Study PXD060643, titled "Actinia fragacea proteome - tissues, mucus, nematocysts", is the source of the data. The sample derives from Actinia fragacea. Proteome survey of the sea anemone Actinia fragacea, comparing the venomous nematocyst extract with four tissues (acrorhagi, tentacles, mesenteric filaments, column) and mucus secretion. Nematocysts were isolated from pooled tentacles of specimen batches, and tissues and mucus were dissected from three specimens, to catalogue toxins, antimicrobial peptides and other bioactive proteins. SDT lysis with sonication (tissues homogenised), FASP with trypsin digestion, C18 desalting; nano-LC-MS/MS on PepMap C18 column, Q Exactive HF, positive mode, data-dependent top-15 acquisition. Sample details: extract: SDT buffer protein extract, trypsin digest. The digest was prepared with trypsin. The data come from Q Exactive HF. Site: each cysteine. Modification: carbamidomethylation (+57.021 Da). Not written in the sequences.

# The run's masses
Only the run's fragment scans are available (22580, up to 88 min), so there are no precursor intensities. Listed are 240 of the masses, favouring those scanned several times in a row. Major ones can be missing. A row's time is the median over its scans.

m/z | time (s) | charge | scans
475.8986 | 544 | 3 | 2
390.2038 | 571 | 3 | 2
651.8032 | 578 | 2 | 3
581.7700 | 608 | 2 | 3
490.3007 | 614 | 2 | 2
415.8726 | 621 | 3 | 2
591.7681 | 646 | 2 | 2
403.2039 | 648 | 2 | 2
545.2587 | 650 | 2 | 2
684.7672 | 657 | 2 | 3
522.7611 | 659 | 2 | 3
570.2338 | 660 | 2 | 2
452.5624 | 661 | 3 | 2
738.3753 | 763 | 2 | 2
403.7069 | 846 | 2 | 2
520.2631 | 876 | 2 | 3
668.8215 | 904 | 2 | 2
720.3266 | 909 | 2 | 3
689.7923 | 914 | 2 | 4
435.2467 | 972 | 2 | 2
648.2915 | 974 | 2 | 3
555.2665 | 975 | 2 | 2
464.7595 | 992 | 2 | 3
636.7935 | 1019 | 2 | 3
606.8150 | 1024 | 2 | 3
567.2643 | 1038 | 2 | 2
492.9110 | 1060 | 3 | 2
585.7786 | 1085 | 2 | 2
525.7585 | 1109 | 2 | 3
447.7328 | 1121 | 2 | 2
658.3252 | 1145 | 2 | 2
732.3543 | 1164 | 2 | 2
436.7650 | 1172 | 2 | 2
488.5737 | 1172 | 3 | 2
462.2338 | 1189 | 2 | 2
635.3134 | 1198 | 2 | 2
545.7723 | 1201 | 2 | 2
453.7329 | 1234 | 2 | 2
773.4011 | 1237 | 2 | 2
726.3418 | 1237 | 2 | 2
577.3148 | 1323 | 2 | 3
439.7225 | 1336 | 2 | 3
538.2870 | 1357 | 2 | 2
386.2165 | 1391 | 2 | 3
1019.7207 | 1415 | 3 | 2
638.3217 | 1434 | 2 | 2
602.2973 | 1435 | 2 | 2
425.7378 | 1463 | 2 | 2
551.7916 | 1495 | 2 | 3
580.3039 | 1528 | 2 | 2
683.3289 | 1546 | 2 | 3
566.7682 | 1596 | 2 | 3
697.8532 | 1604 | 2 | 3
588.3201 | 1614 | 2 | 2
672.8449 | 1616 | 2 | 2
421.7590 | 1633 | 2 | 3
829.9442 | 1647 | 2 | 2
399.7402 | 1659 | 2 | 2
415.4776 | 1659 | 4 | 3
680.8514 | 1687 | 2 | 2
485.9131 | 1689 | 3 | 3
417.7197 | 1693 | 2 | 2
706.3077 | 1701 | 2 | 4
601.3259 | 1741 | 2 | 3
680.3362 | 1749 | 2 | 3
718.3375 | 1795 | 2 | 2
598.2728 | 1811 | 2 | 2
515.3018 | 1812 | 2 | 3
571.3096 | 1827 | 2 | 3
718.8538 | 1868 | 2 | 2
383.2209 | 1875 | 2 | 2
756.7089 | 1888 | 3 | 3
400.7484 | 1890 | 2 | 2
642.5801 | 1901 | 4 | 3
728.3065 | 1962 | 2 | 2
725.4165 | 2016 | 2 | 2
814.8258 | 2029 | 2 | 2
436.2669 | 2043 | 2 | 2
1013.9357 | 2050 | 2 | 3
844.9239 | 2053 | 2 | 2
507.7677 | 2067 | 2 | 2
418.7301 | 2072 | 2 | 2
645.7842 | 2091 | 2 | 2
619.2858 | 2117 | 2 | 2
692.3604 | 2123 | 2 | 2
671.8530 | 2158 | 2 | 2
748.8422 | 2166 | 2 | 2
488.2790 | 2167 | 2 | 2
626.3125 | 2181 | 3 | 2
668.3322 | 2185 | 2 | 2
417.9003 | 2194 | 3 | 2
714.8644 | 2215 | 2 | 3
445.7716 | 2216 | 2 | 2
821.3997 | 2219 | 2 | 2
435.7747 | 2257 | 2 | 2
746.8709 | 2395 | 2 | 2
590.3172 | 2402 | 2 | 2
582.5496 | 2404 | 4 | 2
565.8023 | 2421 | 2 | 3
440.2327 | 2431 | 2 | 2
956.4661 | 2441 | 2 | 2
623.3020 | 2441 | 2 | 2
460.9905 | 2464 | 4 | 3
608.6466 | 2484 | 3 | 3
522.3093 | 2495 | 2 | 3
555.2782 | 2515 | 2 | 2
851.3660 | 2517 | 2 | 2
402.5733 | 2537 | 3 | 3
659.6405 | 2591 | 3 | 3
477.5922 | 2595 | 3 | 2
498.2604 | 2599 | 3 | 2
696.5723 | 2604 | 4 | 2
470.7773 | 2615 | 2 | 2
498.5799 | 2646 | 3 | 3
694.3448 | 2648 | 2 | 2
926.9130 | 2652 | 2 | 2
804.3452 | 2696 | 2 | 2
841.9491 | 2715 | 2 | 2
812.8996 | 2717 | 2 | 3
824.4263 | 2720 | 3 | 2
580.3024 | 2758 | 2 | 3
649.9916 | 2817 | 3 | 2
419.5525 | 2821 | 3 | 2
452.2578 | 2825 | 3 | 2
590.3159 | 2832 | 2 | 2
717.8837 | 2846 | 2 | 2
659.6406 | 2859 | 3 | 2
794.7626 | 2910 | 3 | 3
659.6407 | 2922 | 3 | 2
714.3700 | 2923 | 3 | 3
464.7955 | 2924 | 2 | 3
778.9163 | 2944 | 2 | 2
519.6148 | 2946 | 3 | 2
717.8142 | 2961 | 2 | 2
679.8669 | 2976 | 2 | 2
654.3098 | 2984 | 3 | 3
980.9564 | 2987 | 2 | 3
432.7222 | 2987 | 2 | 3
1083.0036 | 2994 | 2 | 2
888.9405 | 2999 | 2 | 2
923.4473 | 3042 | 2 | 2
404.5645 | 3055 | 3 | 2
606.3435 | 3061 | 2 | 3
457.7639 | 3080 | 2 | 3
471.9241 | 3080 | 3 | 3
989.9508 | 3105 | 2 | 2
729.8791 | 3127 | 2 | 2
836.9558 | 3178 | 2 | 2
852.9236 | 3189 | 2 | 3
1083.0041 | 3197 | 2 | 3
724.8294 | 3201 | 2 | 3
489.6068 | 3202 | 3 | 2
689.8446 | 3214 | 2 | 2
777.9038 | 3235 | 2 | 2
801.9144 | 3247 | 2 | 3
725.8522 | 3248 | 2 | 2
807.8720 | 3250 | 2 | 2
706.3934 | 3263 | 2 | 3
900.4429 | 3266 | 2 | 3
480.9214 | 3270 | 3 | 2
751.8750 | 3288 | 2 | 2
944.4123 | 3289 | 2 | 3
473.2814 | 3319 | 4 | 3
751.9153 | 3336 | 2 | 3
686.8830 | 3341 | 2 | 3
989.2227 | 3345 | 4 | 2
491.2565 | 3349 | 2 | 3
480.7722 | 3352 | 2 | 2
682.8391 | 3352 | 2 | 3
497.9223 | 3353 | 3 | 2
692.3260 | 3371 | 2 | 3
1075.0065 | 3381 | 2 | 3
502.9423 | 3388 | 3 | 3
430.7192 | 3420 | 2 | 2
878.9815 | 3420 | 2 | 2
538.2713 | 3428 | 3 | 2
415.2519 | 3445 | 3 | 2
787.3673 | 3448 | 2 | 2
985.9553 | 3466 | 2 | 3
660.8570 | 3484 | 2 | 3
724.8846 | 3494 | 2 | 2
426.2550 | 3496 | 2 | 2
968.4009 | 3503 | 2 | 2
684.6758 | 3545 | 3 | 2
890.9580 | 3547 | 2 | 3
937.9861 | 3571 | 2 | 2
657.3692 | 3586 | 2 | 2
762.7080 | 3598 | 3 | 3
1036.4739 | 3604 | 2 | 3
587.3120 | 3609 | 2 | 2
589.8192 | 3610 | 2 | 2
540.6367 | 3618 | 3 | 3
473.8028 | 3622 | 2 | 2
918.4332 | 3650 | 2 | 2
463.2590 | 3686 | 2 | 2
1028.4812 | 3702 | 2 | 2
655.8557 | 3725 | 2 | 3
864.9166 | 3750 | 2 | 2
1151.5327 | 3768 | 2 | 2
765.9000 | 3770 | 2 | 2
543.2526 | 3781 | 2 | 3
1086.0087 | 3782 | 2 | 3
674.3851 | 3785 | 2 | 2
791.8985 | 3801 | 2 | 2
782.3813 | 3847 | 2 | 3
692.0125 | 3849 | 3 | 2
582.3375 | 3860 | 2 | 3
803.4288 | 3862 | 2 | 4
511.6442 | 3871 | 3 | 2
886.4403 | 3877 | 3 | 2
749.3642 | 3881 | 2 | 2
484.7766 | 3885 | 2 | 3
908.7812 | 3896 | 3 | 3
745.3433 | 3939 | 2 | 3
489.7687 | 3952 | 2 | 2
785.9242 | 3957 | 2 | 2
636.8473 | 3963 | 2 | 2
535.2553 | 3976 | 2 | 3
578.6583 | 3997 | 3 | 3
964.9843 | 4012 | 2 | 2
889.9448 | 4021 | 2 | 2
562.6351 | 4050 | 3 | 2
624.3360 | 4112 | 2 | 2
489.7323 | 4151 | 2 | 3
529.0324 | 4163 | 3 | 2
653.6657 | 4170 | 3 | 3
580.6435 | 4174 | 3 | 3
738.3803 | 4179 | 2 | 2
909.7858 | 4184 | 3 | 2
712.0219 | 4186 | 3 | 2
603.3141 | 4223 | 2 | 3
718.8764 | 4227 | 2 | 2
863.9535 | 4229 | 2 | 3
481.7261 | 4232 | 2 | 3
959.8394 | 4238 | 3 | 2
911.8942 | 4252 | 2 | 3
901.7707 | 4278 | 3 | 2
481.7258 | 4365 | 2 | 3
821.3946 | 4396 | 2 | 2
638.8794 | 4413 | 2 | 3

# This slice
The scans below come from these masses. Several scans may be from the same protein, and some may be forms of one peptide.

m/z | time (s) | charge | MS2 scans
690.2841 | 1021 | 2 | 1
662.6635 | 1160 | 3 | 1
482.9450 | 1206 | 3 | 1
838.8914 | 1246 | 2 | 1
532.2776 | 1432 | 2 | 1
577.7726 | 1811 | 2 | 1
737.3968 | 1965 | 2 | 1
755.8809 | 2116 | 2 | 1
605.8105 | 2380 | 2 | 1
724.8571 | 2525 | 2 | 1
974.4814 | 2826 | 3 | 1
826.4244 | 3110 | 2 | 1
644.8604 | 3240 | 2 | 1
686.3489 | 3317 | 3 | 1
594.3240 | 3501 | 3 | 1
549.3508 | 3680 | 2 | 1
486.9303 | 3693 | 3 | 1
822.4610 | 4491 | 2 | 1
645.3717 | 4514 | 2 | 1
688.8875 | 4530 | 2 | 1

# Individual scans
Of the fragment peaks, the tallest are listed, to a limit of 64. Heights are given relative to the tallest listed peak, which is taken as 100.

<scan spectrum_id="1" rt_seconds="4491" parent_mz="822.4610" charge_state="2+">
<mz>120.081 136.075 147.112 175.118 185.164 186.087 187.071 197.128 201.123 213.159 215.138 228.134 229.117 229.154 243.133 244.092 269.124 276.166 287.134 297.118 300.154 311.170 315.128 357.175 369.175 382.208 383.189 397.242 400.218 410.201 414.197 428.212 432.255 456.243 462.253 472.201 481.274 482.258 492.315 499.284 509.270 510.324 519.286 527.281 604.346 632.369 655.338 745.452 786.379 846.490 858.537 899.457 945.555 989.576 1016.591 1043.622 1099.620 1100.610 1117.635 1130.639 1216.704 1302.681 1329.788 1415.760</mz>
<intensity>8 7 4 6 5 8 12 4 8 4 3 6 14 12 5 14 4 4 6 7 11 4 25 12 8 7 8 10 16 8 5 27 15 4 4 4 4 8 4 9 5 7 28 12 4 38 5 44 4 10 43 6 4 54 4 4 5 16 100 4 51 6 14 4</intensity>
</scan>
Identified fragments: y1 at 175.12; int. LV-CO at 185.16; b3 at 186.09; int. GE at 187.07; int. LS at 201.12; int. LV at 213.16; int. EL-CO at 215.14; int. VQ at 228.13; int. EL at 243.13; int. GGE at 244.09; y2 at 276.17; a4 at 287.13; b4-H2O at 297.12; int. GEL at 300.15; b4 at 315.13; int. GGEL at 357.18; a5 at 400.22; b5-H2O at 410.20; b5 at 428.21; y4 at 432.26; a6 at 499.28; b6-H2O at 509.27; y5 at 519.29; b6 at 527.28; y6 at 632.37; b7 at 655.34; y7 at 745.45; b8 at 786.38; y8 at 858.54; b9 at 899.46; y9 at 989.58; y10-H2O at 1099.62; y10-NH3 at 1100.61; y10 at 1117.64; y11 at 1216.70; y12 at 1329.79
Proposed peptide: AGGELVQMLILSGVTR [0.99]

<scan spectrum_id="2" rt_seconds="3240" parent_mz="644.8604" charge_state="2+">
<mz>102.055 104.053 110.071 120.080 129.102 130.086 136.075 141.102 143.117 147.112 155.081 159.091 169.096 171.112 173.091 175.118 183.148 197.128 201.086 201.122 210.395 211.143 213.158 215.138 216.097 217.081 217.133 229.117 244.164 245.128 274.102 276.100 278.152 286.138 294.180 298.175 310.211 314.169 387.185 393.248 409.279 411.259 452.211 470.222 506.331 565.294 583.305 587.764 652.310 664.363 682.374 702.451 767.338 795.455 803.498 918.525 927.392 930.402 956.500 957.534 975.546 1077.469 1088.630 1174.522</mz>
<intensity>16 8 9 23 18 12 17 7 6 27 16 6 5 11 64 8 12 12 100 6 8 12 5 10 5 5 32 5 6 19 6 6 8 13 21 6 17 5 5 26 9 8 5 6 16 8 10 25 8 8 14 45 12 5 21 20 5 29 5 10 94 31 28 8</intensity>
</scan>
Identified fragments: immonium E at 102.06; immonium F at 120.08; y1-H2O at 129.10; y1-NH3 at 130.09; int. IG-CO at 143.12; y1 at 147.11; int. IG at 171.11; a2 at 173.09; int. PV at 197.13; b2 at 201.09; int. VI at 213.16; int. DT at 217.08; int. GDT at 274.10; int. IGD at 286.14; y2 at 294.18; int. TPV at 298.18; int. PVI at 310.21; b3 at 314.17; int. IGDT at 387.19; y3 at 393.25; int. PVIV at 409.28; int. TPVI at 411.26; y4 at 506.33; y6 at 702.45; y7 at 803.50; y8 at 918.53; y9-H2O at 957.53; y9 at 975.55; y10 at 1088.63
Proposed peptide: AEIGDTPVIVFK [0.99]

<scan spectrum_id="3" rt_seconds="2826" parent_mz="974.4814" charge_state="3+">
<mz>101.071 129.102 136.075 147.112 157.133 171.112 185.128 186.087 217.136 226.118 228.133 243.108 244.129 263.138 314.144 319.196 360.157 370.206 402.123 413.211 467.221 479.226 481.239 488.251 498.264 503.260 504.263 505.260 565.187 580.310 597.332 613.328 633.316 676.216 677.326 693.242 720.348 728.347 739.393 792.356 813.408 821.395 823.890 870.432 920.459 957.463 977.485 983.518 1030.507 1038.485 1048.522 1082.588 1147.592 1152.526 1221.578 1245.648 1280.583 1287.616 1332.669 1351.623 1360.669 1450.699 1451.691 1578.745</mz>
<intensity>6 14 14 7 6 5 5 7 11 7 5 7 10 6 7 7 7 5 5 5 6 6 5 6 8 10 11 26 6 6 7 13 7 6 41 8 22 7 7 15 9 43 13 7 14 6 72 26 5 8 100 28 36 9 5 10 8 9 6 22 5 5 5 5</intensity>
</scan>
Identified fragments: immonium Q at 101.07; y1-H2O at 129.10; immonium Y at 136.08; y1 at 147.11; int. GI at 171.11; int. GQ at 186.09; a2 at 217.14; int. QV at 228.13; y5-H2O^2 at 244.13; int. VY at 263.14; y3 at 319.20; b3 at 360.16; int. DDNG at 402.12; b4 at 488.25; y5 at 505.26; y6 at 633.32; y7 at 720.35; b7 at 813.41; y8 at 821.40; b15^2 at 823.89; b8 at 870.43; y9 at 920.46; y10 at 977.49; b9 at 983.52; y11-H2O at 1030.51; y11 at 1048.52; b10 at 1082.59; y12 at 1147.59; b11 at 1245.65; y14 at 1332.67; b12 at 1360.67
Proposed peptide: MLDKPVEGIVYDDNGQVAGVTSQGETAK [0.99]

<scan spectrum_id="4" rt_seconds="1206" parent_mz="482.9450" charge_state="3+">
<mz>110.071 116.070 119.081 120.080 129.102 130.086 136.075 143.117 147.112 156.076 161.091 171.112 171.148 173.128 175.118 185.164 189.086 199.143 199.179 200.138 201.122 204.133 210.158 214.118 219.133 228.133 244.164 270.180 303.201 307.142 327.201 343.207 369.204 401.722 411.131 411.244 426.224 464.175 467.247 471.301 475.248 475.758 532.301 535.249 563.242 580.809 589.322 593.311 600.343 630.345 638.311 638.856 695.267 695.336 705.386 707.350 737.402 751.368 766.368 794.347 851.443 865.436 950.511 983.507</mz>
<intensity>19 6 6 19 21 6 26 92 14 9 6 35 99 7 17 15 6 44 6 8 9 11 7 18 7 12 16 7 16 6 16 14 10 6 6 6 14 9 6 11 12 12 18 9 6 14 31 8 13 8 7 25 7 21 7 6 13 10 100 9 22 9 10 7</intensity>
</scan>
Identified fragments: immonium H at 110.07; a2 at 143.12; b2 at 171.11; y1 at 175.12; b3 at 270.18; int. IVN at 327.20; y3 at 343.21; y6^2 at 369.20; y7^2 at 426.22; y8-NH3^2 at 467.25; y4 at 471.30; y8^2 at 475.76; y9^2 at 532.30; y10-NH3^2 at 580.81; y10^2 at 589.32; y5 at 600.34; y11-NH3^2 at 630.35; y11^2 at 638.86; y6 at 737.40; y7 at 851.44; y8 at 950.51
Proposed peptide: GIVNLVNHEKPAR [0.99]

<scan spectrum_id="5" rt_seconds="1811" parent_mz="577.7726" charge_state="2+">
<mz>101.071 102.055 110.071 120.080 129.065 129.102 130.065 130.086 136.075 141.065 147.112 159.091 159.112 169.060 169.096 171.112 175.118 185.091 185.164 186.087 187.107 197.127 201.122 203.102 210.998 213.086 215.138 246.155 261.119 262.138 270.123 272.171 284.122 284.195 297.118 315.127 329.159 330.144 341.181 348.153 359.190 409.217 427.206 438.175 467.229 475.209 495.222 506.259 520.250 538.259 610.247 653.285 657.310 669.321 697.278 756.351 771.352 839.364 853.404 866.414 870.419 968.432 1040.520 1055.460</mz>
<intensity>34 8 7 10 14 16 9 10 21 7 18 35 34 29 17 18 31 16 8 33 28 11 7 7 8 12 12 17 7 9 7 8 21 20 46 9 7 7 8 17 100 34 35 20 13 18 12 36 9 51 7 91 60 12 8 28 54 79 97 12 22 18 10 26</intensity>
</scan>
Identified fragments: immonium F at 120.08; y1-H2O at 129.10; y1-NH3 at 130.09; immonium Y at 136.08; y1 at 147.11; a2 at 159.11; b2-H2O at 169.10; b2 at 187.11; y2 at 262.14; b3-H2O at 284.12; int. PSY-H2O at 330.14; y3-H2O at 341.18; int. PSY at 348.15; y3 at 359.19; y7^2 at 427.21; int. PSYF at 495.22; y4 at 506.26; y5 at 669.32; y6 at 756.35; y7 at 853.40; y8 at 968.43; y9 at 1055.46
Proposed peptide: VSDPSYFPDK [0.99]

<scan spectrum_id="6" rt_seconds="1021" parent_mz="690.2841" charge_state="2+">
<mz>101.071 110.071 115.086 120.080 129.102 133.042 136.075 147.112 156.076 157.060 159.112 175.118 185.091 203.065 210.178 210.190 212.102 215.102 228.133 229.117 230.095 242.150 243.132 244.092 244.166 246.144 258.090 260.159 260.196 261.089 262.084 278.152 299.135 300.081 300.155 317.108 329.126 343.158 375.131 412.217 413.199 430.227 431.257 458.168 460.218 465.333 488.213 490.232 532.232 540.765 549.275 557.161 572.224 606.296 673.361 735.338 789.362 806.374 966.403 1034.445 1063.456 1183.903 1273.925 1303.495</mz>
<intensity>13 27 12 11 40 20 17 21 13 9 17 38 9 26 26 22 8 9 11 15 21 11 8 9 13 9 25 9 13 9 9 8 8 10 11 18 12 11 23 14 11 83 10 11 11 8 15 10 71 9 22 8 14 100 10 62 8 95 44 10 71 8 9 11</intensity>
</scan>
Identified fragments: immonium C(cam) at 133.04; immonium Y at 136.08; y1 at 175.12; b2 at 203.07; int. NP at 212.10; int. PC-CO at 230.10; int. PC at 258.09; b3-NH3 at 300.08; b3 at 317.11; int. PCA at 329.13; int. PCAE at 458.17; y9^2 at 532.23; y4 at 549.28; b5-NH3 at 557.16; y5 at 606.30; y6 at 735.34; y7 at 806.37; y8 at 966.40; y9 at 1063.46
Proposed peptide: SDNPCAEGPNYR [0.99]

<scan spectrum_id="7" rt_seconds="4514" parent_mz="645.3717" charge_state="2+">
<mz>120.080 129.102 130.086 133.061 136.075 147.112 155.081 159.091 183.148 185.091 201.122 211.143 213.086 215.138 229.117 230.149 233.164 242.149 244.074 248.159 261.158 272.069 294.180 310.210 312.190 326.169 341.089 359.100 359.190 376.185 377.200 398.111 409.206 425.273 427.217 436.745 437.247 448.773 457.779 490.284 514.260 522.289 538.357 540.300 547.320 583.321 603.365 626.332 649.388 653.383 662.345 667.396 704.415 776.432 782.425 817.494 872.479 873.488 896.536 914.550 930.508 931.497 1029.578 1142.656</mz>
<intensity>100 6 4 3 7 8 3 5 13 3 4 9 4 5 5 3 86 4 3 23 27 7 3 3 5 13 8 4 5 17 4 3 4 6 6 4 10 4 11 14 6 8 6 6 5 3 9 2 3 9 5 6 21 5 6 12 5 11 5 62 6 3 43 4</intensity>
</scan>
Identified fragments: immonium F at 120.08; y1-H2O at 129.10; y1-NH3 at 130.09; y1 at 147.11; int. PL-CO at 183.15; int. DP-CO at 185.09; int. LD-CO at 201.12; int. PL at 211.14; int. DP at 213.09; int. LT at 215.14; int. LD at 229.12; y2-H2O at 230.15; a2 at 233.16; y2 at 248.16; b2 at 261.16; int. PLT-H2O at 294.18; int. PLT at 312.19; int. LDP at 326.17; y3-H2O at 359.19; b3 at 376.19; y3 at 377.20; int. PLTL at 425.27; int. DPLT at 427.22; y8-H2O^2 at 448.77; y8^2 at 457.78; y4 at 490.28; int. PLTLL at 538.36; y5 at 603.37; int. PLTLLE at 667.40; y6 at 704.42; y7 at 817.49; y8-H2O at 896.54; y8 at 914.55; y9 at 1029.58; y10 at 1142.66
Proposed peptide: FLDPLTLLETK [0.99]

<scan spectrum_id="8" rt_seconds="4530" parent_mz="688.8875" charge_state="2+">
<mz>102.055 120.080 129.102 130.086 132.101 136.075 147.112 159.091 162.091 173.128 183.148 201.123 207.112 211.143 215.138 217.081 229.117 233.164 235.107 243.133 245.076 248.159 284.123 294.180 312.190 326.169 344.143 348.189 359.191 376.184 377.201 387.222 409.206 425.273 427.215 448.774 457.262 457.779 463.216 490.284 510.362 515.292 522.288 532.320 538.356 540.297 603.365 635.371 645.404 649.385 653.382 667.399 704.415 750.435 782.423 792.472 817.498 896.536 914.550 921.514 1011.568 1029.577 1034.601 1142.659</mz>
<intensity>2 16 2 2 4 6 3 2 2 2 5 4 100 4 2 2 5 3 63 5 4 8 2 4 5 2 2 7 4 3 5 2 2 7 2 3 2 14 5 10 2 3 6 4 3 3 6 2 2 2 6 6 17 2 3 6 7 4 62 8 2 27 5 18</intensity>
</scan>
Relative to scan 7, the neutral mass is about 87.03 Da heavier. Recurring here: that scan's y4, y5, y6, y7, y8, y8^2, y9 and y10. Moved by the same mass: scan 7's b2 to 348.19 (b3 here), b3 to 463.22 (b4 here).
Identified fragments: immonium E at 102.06; immonium F at 120.08; y1-H2O at 129.10; y1-NH3 at 130.09; y1 at 147.11; int. PL-CO at 183.15; int. LD-CO at 201.12; a2 at 207.11; int. PL at 211.14; int. LT at 215.14; int. LD at 229.12; b2 at 235.11; int. LE at 243.13; y2 at 248.16; int. PLT-H2O at 294.18; int. PLT at 312.19; int. LDP at 326.17; b3 at 348.19; y3-H2O at 359.19; int. FLD at 376.18; y3 at 377.20; int. PLTL at 425.27; int. DPLT at 427.22; y8-H2O^2 at 448.77; int. TLLE at 457.26; y8^2 at 457.78; b4 at 463.22; y4 at 490.28; y9^2 at 515.29; int. PLTLL at 538.36; y5 at 603.37; int. PLTLLE at 667.40; y6 at 704.42; y7 at 817.50; y8-H2O at 896.54; y8 at 914.55; y9-H2O at 1011.57; y9 at 1029.58; y10 at 1142.66
Proposed peptide: SFLDPLTLLETK [0.99]

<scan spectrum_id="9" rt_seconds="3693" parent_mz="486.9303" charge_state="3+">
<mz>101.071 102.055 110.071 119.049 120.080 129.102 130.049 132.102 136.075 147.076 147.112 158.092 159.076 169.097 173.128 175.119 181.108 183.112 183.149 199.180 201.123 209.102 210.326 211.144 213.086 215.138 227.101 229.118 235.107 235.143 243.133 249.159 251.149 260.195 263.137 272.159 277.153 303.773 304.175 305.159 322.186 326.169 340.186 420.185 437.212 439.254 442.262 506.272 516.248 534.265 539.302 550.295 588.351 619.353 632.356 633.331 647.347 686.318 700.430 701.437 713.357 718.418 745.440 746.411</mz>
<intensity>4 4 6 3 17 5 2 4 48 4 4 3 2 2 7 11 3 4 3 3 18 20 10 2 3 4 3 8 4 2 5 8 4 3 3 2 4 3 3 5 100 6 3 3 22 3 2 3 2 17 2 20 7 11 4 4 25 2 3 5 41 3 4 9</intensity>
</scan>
Identified fragments: immonium H at 110.07; immonium F at 120.08; immonium Y at 136.08; y1-NH3 at 158.09; y1 at 175.12; a2 at 181.11; int. LP-CO at 183.15; int. DL-CO at 201.12; b2 at 209.10; int. LP at 211.14; int. PD at 213.09; int. DL at 229.12; int. VY-CO at 235.14; int. YL-CO at 249.16; int. HL at 251.15; int. VY at 263.14; int. YL at 277.15; b3-H2O at 304.18; y2-NH3 at 305.16; b3 at 322.19; int. LPD at 326.17; y3-NH3 at 420.19; y3 at 437.21; int. LPDL at 439.25; a5 at 506.27; b5 at 534.27; y4 at 550.30; a6 at 619.35; b6 at 647.35; y5 at 713.36; a7 at 718.42; b7 at 746.41
Proposed peptide: AHLPDLVYLDFR [0.99]

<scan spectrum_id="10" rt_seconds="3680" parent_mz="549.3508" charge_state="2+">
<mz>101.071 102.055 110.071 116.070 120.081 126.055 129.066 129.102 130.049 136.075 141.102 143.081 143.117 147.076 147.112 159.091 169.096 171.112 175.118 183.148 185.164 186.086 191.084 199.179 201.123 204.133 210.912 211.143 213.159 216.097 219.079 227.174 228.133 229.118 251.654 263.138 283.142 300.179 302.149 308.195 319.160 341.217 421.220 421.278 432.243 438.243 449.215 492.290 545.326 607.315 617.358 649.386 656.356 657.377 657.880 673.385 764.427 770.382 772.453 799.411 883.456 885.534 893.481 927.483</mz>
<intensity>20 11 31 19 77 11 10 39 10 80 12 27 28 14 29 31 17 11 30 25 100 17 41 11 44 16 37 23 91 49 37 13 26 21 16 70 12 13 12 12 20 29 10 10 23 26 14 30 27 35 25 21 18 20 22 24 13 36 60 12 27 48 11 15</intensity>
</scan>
Identified fragments: none made
Proposed peptide: no reliable match

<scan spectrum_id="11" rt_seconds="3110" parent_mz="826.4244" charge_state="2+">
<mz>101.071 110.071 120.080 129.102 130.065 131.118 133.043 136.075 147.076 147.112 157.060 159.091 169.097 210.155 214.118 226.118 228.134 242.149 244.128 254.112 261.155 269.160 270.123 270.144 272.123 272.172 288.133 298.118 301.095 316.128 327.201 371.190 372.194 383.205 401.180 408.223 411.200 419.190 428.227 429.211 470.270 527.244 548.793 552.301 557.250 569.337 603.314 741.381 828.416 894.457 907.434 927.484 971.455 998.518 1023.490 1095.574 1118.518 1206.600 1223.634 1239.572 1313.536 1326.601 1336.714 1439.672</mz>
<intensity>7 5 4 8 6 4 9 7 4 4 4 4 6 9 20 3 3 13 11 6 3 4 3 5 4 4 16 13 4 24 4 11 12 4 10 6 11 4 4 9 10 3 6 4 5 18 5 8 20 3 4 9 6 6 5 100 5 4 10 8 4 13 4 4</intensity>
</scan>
Identified fragments: immonium Q at 101.07; immonium W at 159.09; int. PA at 169.10; int. QP at 226.12; int. LQ at 242.15; int. VSG at 244.13; int. GDV at 272.12; y2 at 272.17; a2 at 288.13; b2-H2O at 298.12; b2 at 316.13; b3-H2O at 411.20; int. WLQ at 428.23; b3 at 429.21; y4 at 470.27; int. PAVSGD at 527.24; y5 at 569.34; y12-H2O^2 at 603.31; y7 at 741.38; y8 at 828.42; y9 at 927.48; y10 at 998.52; y11 at 1095.57; y12-NH3 at 1206.60; y12 at 1223.63; y13 at 1336.71
Proposed peptide: EWLQPAVSGDVPTPR [0.99]

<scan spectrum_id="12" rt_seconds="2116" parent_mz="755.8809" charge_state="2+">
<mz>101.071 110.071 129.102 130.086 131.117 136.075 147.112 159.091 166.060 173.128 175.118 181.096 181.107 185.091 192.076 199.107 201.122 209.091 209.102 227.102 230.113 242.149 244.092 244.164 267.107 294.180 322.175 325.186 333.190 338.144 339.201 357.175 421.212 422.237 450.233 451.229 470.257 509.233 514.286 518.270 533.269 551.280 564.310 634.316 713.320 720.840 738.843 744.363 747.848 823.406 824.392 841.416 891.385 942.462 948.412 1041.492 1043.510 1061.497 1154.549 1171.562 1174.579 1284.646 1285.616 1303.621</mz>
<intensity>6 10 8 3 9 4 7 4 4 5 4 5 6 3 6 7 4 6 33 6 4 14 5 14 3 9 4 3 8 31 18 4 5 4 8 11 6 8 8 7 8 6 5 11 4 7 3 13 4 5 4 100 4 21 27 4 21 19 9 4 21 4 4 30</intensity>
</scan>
Identified fragments: immonium Q at 101.07; y1-H2O at 129.10; y1-NH3 at 130.09; y1 at 147.11; immonium W at 159.09; a2 at 199.11; b2-H2O at 209.09; b2 at 227.10; int. QT at 230.11; int. LQ at 242.15; b3-H2O at 322.18; y2 at 333.19; int. PLQ at 339.20; y7^2 at 421.21; b4-H2O at 450.23; int. PPEGQ at 509.23; y4 at 518.27; b5-H2O at 551.28; y11-NH3^2 at 634.32; y6 at 744.36; y7-H2O at 823.41; y7-NH3 at 824.39; y7 at 841.42; y8 at 942.46; y9 at 1043.51; y10-NH3 at 1154.55; y10 at 1171.56; y11 at 1284.65
Proposed peptide: EPLQTTPPEGQWK [0.99]

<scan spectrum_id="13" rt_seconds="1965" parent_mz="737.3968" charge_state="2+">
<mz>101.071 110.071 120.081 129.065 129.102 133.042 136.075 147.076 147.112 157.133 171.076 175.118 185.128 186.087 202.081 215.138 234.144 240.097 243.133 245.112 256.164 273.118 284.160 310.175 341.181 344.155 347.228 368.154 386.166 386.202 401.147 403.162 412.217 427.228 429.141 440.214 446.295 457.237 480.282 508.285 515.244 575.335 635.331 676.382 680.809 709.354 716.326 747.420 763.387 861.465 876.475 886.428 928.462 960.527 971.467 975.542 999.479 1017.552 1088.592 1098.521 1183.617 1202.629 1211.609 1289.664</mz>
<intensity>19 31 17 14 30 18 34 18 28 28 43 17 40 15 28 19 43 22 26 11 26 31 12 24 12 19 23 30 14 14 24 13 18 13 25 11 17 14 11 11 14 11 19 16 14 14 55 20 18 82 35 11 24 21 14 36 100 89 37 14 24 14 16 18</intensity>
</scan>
Identified fragments: y1-H2O at 129.10; y1 at 147.11; a2 at 157.13; b2 at 185.13; y2 at 234.14; int. ASN at 273.12; int. ASNA at 344.16; y3 at 347.23; b4 at 386.20; b5-NH3 at 440.21; y4 at 446.30; b5 at 457.24; y5 at 575.34; y6 at 676.38; b8-H2O at 709.35; y7 at 747.42; y8 at 861.47; y9 at 960.53; y10 at 1017.55; y11 at 1088.59; y12 at 1202.63; y13 at 1289.66
Proposed peptide: LASNAGVNATEVISK [0.99]

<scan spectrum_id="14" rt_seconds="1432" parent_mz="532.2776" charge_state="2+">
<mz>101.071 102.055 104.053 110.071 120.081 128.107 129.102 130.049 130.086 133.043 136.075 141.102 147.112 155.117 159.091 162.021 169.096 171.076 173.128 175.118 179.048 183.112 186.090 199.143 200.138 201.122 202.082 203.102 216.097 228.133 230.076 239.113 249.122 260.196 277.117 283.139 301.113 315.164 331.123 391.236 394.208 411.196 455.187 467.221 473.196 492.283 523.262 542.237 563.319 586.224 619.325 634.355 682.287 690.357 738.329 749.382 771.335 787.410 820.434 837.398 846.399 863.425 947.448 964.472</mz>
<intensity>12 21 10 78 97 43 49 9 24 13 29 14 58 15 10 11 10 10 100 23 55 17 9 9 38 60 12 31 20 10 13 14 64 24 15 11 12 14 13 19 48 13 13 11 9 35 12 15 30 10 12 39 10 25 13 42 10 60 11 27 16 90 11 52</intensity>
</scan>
Identified fragments: immonium M at 104.05; y1-H2O at 129.10; y1-NH3 at 130.09; y1 at 147.11; a2 at 173.13; b2-H2O at 183.11; b2 at 201.12; y2 at 260.20; int. NDA at 301.11; b3 at 315.16; int. TND at 331.12; y3 at 391.24; y4 at 492.28; y5 at 563.32; y6 at 634.36; y7 at 749.38; y8-NH3 at 846.40; y8 at 863.43; y9-NH3 at 947.45; y9 at 964.47
Proposed peptide: VTNDAATMLK [0.99]

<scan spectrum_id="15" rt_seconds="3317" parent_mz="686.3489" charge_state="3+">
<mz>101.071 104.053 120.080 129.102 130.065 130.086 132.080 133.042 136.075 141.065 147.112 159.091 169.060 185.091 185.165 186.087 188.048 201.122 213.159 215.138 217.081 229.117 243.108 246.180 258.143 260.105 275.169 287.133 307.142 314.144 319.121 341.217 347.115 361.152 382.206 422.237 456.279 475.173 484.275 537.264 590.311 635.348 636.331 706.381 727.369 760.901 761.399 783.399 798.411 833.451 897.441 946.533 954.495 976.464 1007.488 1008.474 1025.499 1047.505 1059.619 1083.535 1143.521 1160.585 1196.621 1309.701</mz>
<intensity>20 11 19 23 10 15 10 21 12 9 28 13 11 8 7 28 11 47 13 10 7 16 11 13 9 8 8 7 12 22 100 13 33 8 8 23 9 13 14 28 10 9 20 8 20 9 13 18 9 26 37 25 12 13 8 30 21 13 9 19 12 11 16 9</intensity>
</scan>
Identified fragments: immonium Q at 101.07; immonium M at 104.05; y1-H2O at 129.10; y1-NH3 at 130.09; y1 at 147.11; b2-NH3 at 169.06; b2 at 186.09; y2 at 246.18; b3 at 287.13; int. TMQ at 361.15; int. QTLL at 456.28; y5 at 590.31; y6 at 727.37; y13-H2O^2 at 760.90; y13-NH3^2 at 761.40; y8 at 954.50; y9 at 1083.54; y10 at 1196.62; y11 at 1309.70
Proposed peptide: ANTTMQTLLENIHNTEVK [0.99]

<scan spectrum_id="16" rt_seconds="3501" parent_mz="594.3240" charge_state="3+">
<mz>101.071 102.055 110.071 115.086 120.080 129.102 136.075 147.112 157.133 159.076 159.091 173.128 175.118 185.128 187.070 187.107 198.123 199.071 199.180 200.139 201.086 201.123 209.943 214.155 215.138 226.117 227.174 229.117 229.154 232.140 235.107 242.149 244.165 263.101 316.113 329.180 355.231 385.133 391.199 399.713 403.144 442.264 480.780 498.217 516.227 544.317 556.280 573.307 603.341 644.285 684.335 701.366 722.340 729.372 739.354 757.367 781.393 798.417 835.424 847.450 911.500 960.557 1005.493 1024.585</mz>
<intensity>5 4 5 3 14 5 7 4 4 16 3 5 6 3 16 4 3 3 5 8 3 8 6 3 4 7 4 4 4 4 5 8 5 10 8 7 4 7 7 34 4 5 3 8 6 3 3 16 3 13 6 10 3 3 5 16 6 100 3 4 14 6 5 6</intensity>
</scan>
Identified fragments: immonium Q at 101.07; immonium E at 102.06; a2 at 159.08; int. SL-CO at 173.13; y1 at 175.12; b2 at 187.07; int. PQ-CO at 198.12; int. II-CO at 199.18; int. AE at 201.09; int. SL at 201.12; int. LQ-CO at 214.16; int. PQ at 226.12; int. II at 227.17; y2 at 232.14; int. LQ at 242.15; b3 at 316.11; int. SLQ at 329.18; int. LQI at 355.23; b4-H2O at 385.13; y7-NH3^2 at 391.20; y7^2 at 399.71; b4 at 403.14; int. SLQI at 442.26; b5-H2O at 498.22; b5 at 516.23; y5-NH3 at 556.28; y5 at 573.31; b6 at 644.29; y6-NH3 at 684.34; y6 at 701.37; a7 at 729.37; b7-H2O at 739.35; b7 at 757.37; y7-NH3 at 781.39; y7 at 798.42; y8 at 911.50; y9 at 1024.59
Proposed peptide: DAESLQIIIPQNQVGR [0.99]

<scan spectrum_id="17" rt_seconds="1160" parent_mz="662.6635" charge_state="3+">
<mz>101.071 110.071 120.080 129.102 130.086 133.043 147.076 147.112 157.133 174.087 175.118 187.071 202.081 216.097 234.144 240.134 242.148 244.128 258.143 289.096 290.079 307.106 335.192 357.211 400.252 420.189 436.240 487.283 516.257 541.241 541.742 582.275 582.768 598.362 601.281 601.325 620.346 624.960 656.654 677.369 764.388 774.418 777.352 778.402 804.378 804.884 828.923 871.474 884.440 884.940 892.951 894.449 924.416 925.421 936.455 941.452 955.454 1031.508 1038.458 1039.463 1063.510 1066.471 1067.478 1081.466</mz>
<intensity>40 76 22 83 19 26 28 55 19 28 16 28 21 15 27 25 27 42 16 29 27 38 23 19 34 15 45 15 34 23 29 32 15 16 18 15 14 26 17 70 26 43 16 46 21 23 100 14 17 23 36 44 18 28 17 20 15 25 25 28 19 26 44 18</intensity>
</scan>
Identified fragments: immonium Q at 101.07; a2 at 174.09; y1 at 175.12; b2 at 202.08; y9^2 at 436.24; y6 at 620.35; p-H2O^3 at 656.65; y7 at 677.37; y8 at 774.42; y15^2 at 778.40; y16^2 at 828.92; y9 at 871.47; y17-NH3^2 at 884.44; y17-NH3^2 iso1 at 884.94; y17^2 at 892.95
Proposed peptide: NSQTSDQRPTPPGPPPGPR [0.99]
Further peaks fit a co-eluting peptide: EGVNCYNSPGVK/2 at m/z 662.30, with y1 at 147.11; b2 at 187.07; y4 at 400.25; y5 at 487.28; y6 at 601.33; y7 at 764.39; y8 at 924.42; y9 at 1038.46

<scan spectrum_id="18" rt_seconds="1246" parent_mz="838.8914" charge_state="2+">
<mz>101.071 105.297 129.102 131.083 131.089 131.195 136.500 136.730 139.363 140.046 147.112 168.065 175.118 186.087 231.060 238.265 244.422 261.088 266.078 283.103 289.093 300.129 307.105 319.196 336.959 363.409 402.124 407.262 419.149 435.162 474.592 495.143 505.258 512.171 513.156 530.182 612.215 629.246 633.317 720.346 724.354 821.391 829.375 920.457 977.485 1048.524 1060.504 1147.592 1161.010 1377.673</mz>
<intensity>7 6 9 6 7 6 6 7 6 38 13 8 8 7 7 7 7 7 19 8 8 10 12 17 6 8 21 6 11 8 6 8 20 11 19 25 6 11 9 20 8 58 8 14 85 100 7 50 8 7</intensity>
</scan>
Compared with scan 3, this peptide measures about 1244.65 Da lighter. The peaks in common include that scan's y5, y6, y7, y8, y9, y10, y11 and y12.
Identified fragments: immonium Q at 101.07; y1-H2O at 129.10; y1 at 147.11; int. GQ at 186.09; b2 at 231.06; int. NGQ at 300.13; y3 at 319.20; b4 at 402.12; y5 at 505.26; b5-H2O at 512.17; b5-NH3 at 513.16; b5 at 530.18; b6-NH3 at 612.22; b6 at 629.25; y6 at 633.32; y7 at 720.35; y8 at 821.39; y9 at 920.46; y10 at 977.49; y11 at 1048.52; y12 at 1147.59
Proposed peptide: DDNGQVAGVTSQGETAK [0.99]

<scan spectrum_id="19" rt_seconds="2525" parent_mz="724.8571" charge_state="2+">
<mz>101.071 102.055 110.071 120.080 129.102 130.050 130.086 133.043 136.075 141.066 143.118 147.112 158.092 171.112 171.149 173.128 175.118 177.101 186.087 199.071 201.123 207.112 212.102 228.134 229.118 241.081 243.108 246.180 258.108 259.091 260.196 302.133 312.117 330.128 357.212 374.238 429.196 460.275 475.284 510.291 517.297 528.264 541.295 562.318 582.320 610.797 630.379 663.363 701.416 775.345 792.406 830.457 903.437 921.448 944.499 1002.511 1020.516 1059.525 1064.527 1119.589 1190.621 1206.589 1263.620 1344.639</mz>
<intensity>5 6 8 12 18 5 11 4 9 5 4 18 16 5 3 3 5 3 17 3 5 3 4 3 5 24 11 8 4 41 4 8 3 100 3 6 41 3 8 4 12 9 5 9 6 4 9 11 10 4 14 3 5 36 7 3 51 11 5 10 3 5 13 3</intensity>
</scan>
Identified fragments: immonium E at 102.06; immonium F at 120.08; y1-H2O at 129.10; y1-NH3 at 130.09; y1 at 147.11; a2 at 158.09; b2 at 186.09; b3 at 243.11; int. GAE at 258.11; y2 at 260.20; y4 at 460.28; y5 at 517.30; y6 at 630.38; y7 at 701.42; y8 at 830.46; y9 at 944.50; y10 at 1059.53; y11 at 1206.59; y12 at 1263.62
Proposed peptide: NAGFDNEALGAEIK [0.99]

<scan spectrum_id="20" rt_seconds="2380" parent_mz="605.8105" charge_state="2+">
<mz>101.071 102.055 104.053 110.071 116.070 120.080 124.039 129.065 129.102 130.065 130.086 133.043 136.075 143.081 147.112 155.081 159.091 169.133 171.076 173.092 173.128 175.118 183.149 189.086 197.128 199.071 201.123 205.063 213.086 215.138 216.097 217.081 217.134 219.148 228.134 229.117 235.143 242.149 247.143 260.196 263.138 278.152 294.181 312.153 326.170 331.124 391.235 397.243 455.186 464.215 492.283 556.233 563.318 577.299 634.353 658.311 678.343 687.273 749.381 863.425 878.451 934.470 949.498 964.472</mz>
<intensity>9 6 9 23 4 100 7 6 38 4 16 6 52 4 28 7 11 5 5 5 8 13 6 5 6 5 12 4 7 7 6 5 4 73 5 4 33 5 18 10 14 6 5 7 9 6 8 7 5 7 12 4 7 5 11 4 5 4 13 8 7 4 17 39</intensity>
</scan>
Against scan 14, the neutral mass is about 147.07 Da heavier. The peaks in common include that scan's y2, y3, y4, y5, y6, y7, y8 and y9.
Identified fragments: immonium M at 104.05; immonium F at 120.08; y1-H2O at 129.10; y1-NH3 at 130.09; int. AA at 143.08; y1 at 147.11; int. AT-H2O at 155.08; int. AT at 173.09; int. VT-CO at 173.13; int. VT at 201.12; int. TN at 216.10; a2 at 219.15; b2 at 247.14; y2 at 260.20; int. TND at 331.12; y3 at 391.24; y4 at 492.28; y5 at 563.32; y6 at 634.35; y7 at 749.38; y8 at 863.43; y9 at 964.47
Proposed peptide: FVTNDAATMLK [0.99]

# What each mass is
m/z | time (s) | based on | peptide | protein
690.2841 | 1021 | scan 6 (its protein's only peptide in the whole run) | SDNPCAEGPNYR | Cilia- and flagella-associated protein 410-like (A0A6P8HP66) (rests on one peptide)
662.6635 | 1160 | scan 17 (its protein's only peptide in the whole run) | NSQTSDQRPTPPGPPPGPR | WW domain-binding protein 11-like (A0A6P8HYL4) (rests on one peptide)
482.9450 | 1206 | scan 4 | GIVNLVNHEKPAR | Pyridoxal-dependent decarboxylase domain-containing protein 2 (A0A6P8ILH5)
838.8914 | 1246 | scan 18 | DDNGQVAGVTSQGETAK | Rab GDP dissociation inhibitor (A0A6P8IIN4)
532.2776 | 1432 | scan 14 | VTNDAATMLK | T-complex protein 1 subunit theta (A0A6P8HB09)
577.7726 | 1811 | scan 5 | VSDPSYFPDK | Rab GDP dissociation inhibitor (A0A6P8IIN4)
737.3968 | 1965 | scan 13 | LASNAGVNATEVISK | T-complex protein 1 subunit theta (A0A6P8HB09)
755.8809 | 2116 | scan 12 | EPLQTTPPEGQWK | NADH dehydrogenase [ubiquinone] 1 alpha subcomplex subunit 5-like (A0A6P8H8H6)
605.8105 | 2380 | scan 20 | FVTNDAATMLK | T-complex protein 1 subunit theta (A0A6P8HB09)
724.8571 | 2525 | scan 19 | NAGFDNEALGAEIK | T-complex protein 1 subunit theta (A0A6P8HB09)
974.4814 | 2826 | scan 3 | MLDKPVEGIVYDDNGQVAGVTSQGETAK | Rab GDP dissociation inhibitor (A0A6P8IIN4)
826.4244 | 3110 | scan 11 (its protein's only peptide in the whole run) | EWLQPAVSGDVPTPR | Tip elongation aberrant protein 1-like (A0A6P8IDM7) (rests on one peptide)
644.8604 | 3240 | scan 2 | AEIGDTPVIVFK | T-complex protein 1 subunit theta (A0A6P8HB09)
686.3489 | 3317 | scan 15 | ANTTMQTLLENIHNTEVK | Dynein regulatory complex subunit 3 (A0A6P8HES2)
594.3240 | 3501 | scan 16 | DAESLQIIIPQNQVGR | Rab GDP dissociation inhibitor (A0A6P8IIN4)
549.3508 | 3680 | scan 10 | unlabelled | -
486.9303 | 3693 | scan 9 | AHLPDLVYLDFR | Dynein regulatory complex subunit 3 (A0A6P8HES2)
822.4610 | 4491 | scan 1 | AGGELVQMLILSGVTR | Rab GDP dissociation inhibitor (A0A6P8IIN4)
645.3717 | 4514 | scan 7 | FLDPLTLLETK | Endophilin-A3-like (A0A6P8HZC3)
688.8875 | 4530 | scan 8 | SFLDPLTLLETK | Endophilin-A3-like (A0A6P8HZC3)

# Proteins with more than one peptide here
- Scans 1, 3, 5, 16 and 18: 5 peptides of Rab GDP dissociation inhibitor (LOC116301660, A0A6P8IIN4, Actinia tenebrosa). These scans cover residues 82-97, 249-276, 281-290 and 313-328 of its 442 residues.
- Scans 2, 13, 14, 19 and 20: 5 peptides of T-complex protein 1 subunit theta (LOC116290694, A0A6P8HB09, Actinia tenebrosa). These scans cover residues 63-73, 352-363, 451-465 and 476-489 of its 543 residues.
- Scans 7 and 8: 2 peptides of Endophilin-A3-like (LOC116296801, A0A6P8HZC3, Actinia tenebrosa). These scans cover residues 138-149 of its 352 residues.
- Scans 9 and 15: 2 peptides of Dynein regulatory complex subunit 3 (LOC116291224, A0A6P8HES2, Actinia tenebrosa). These scans cover residues 180-191 and 480-497 of its 526 residues.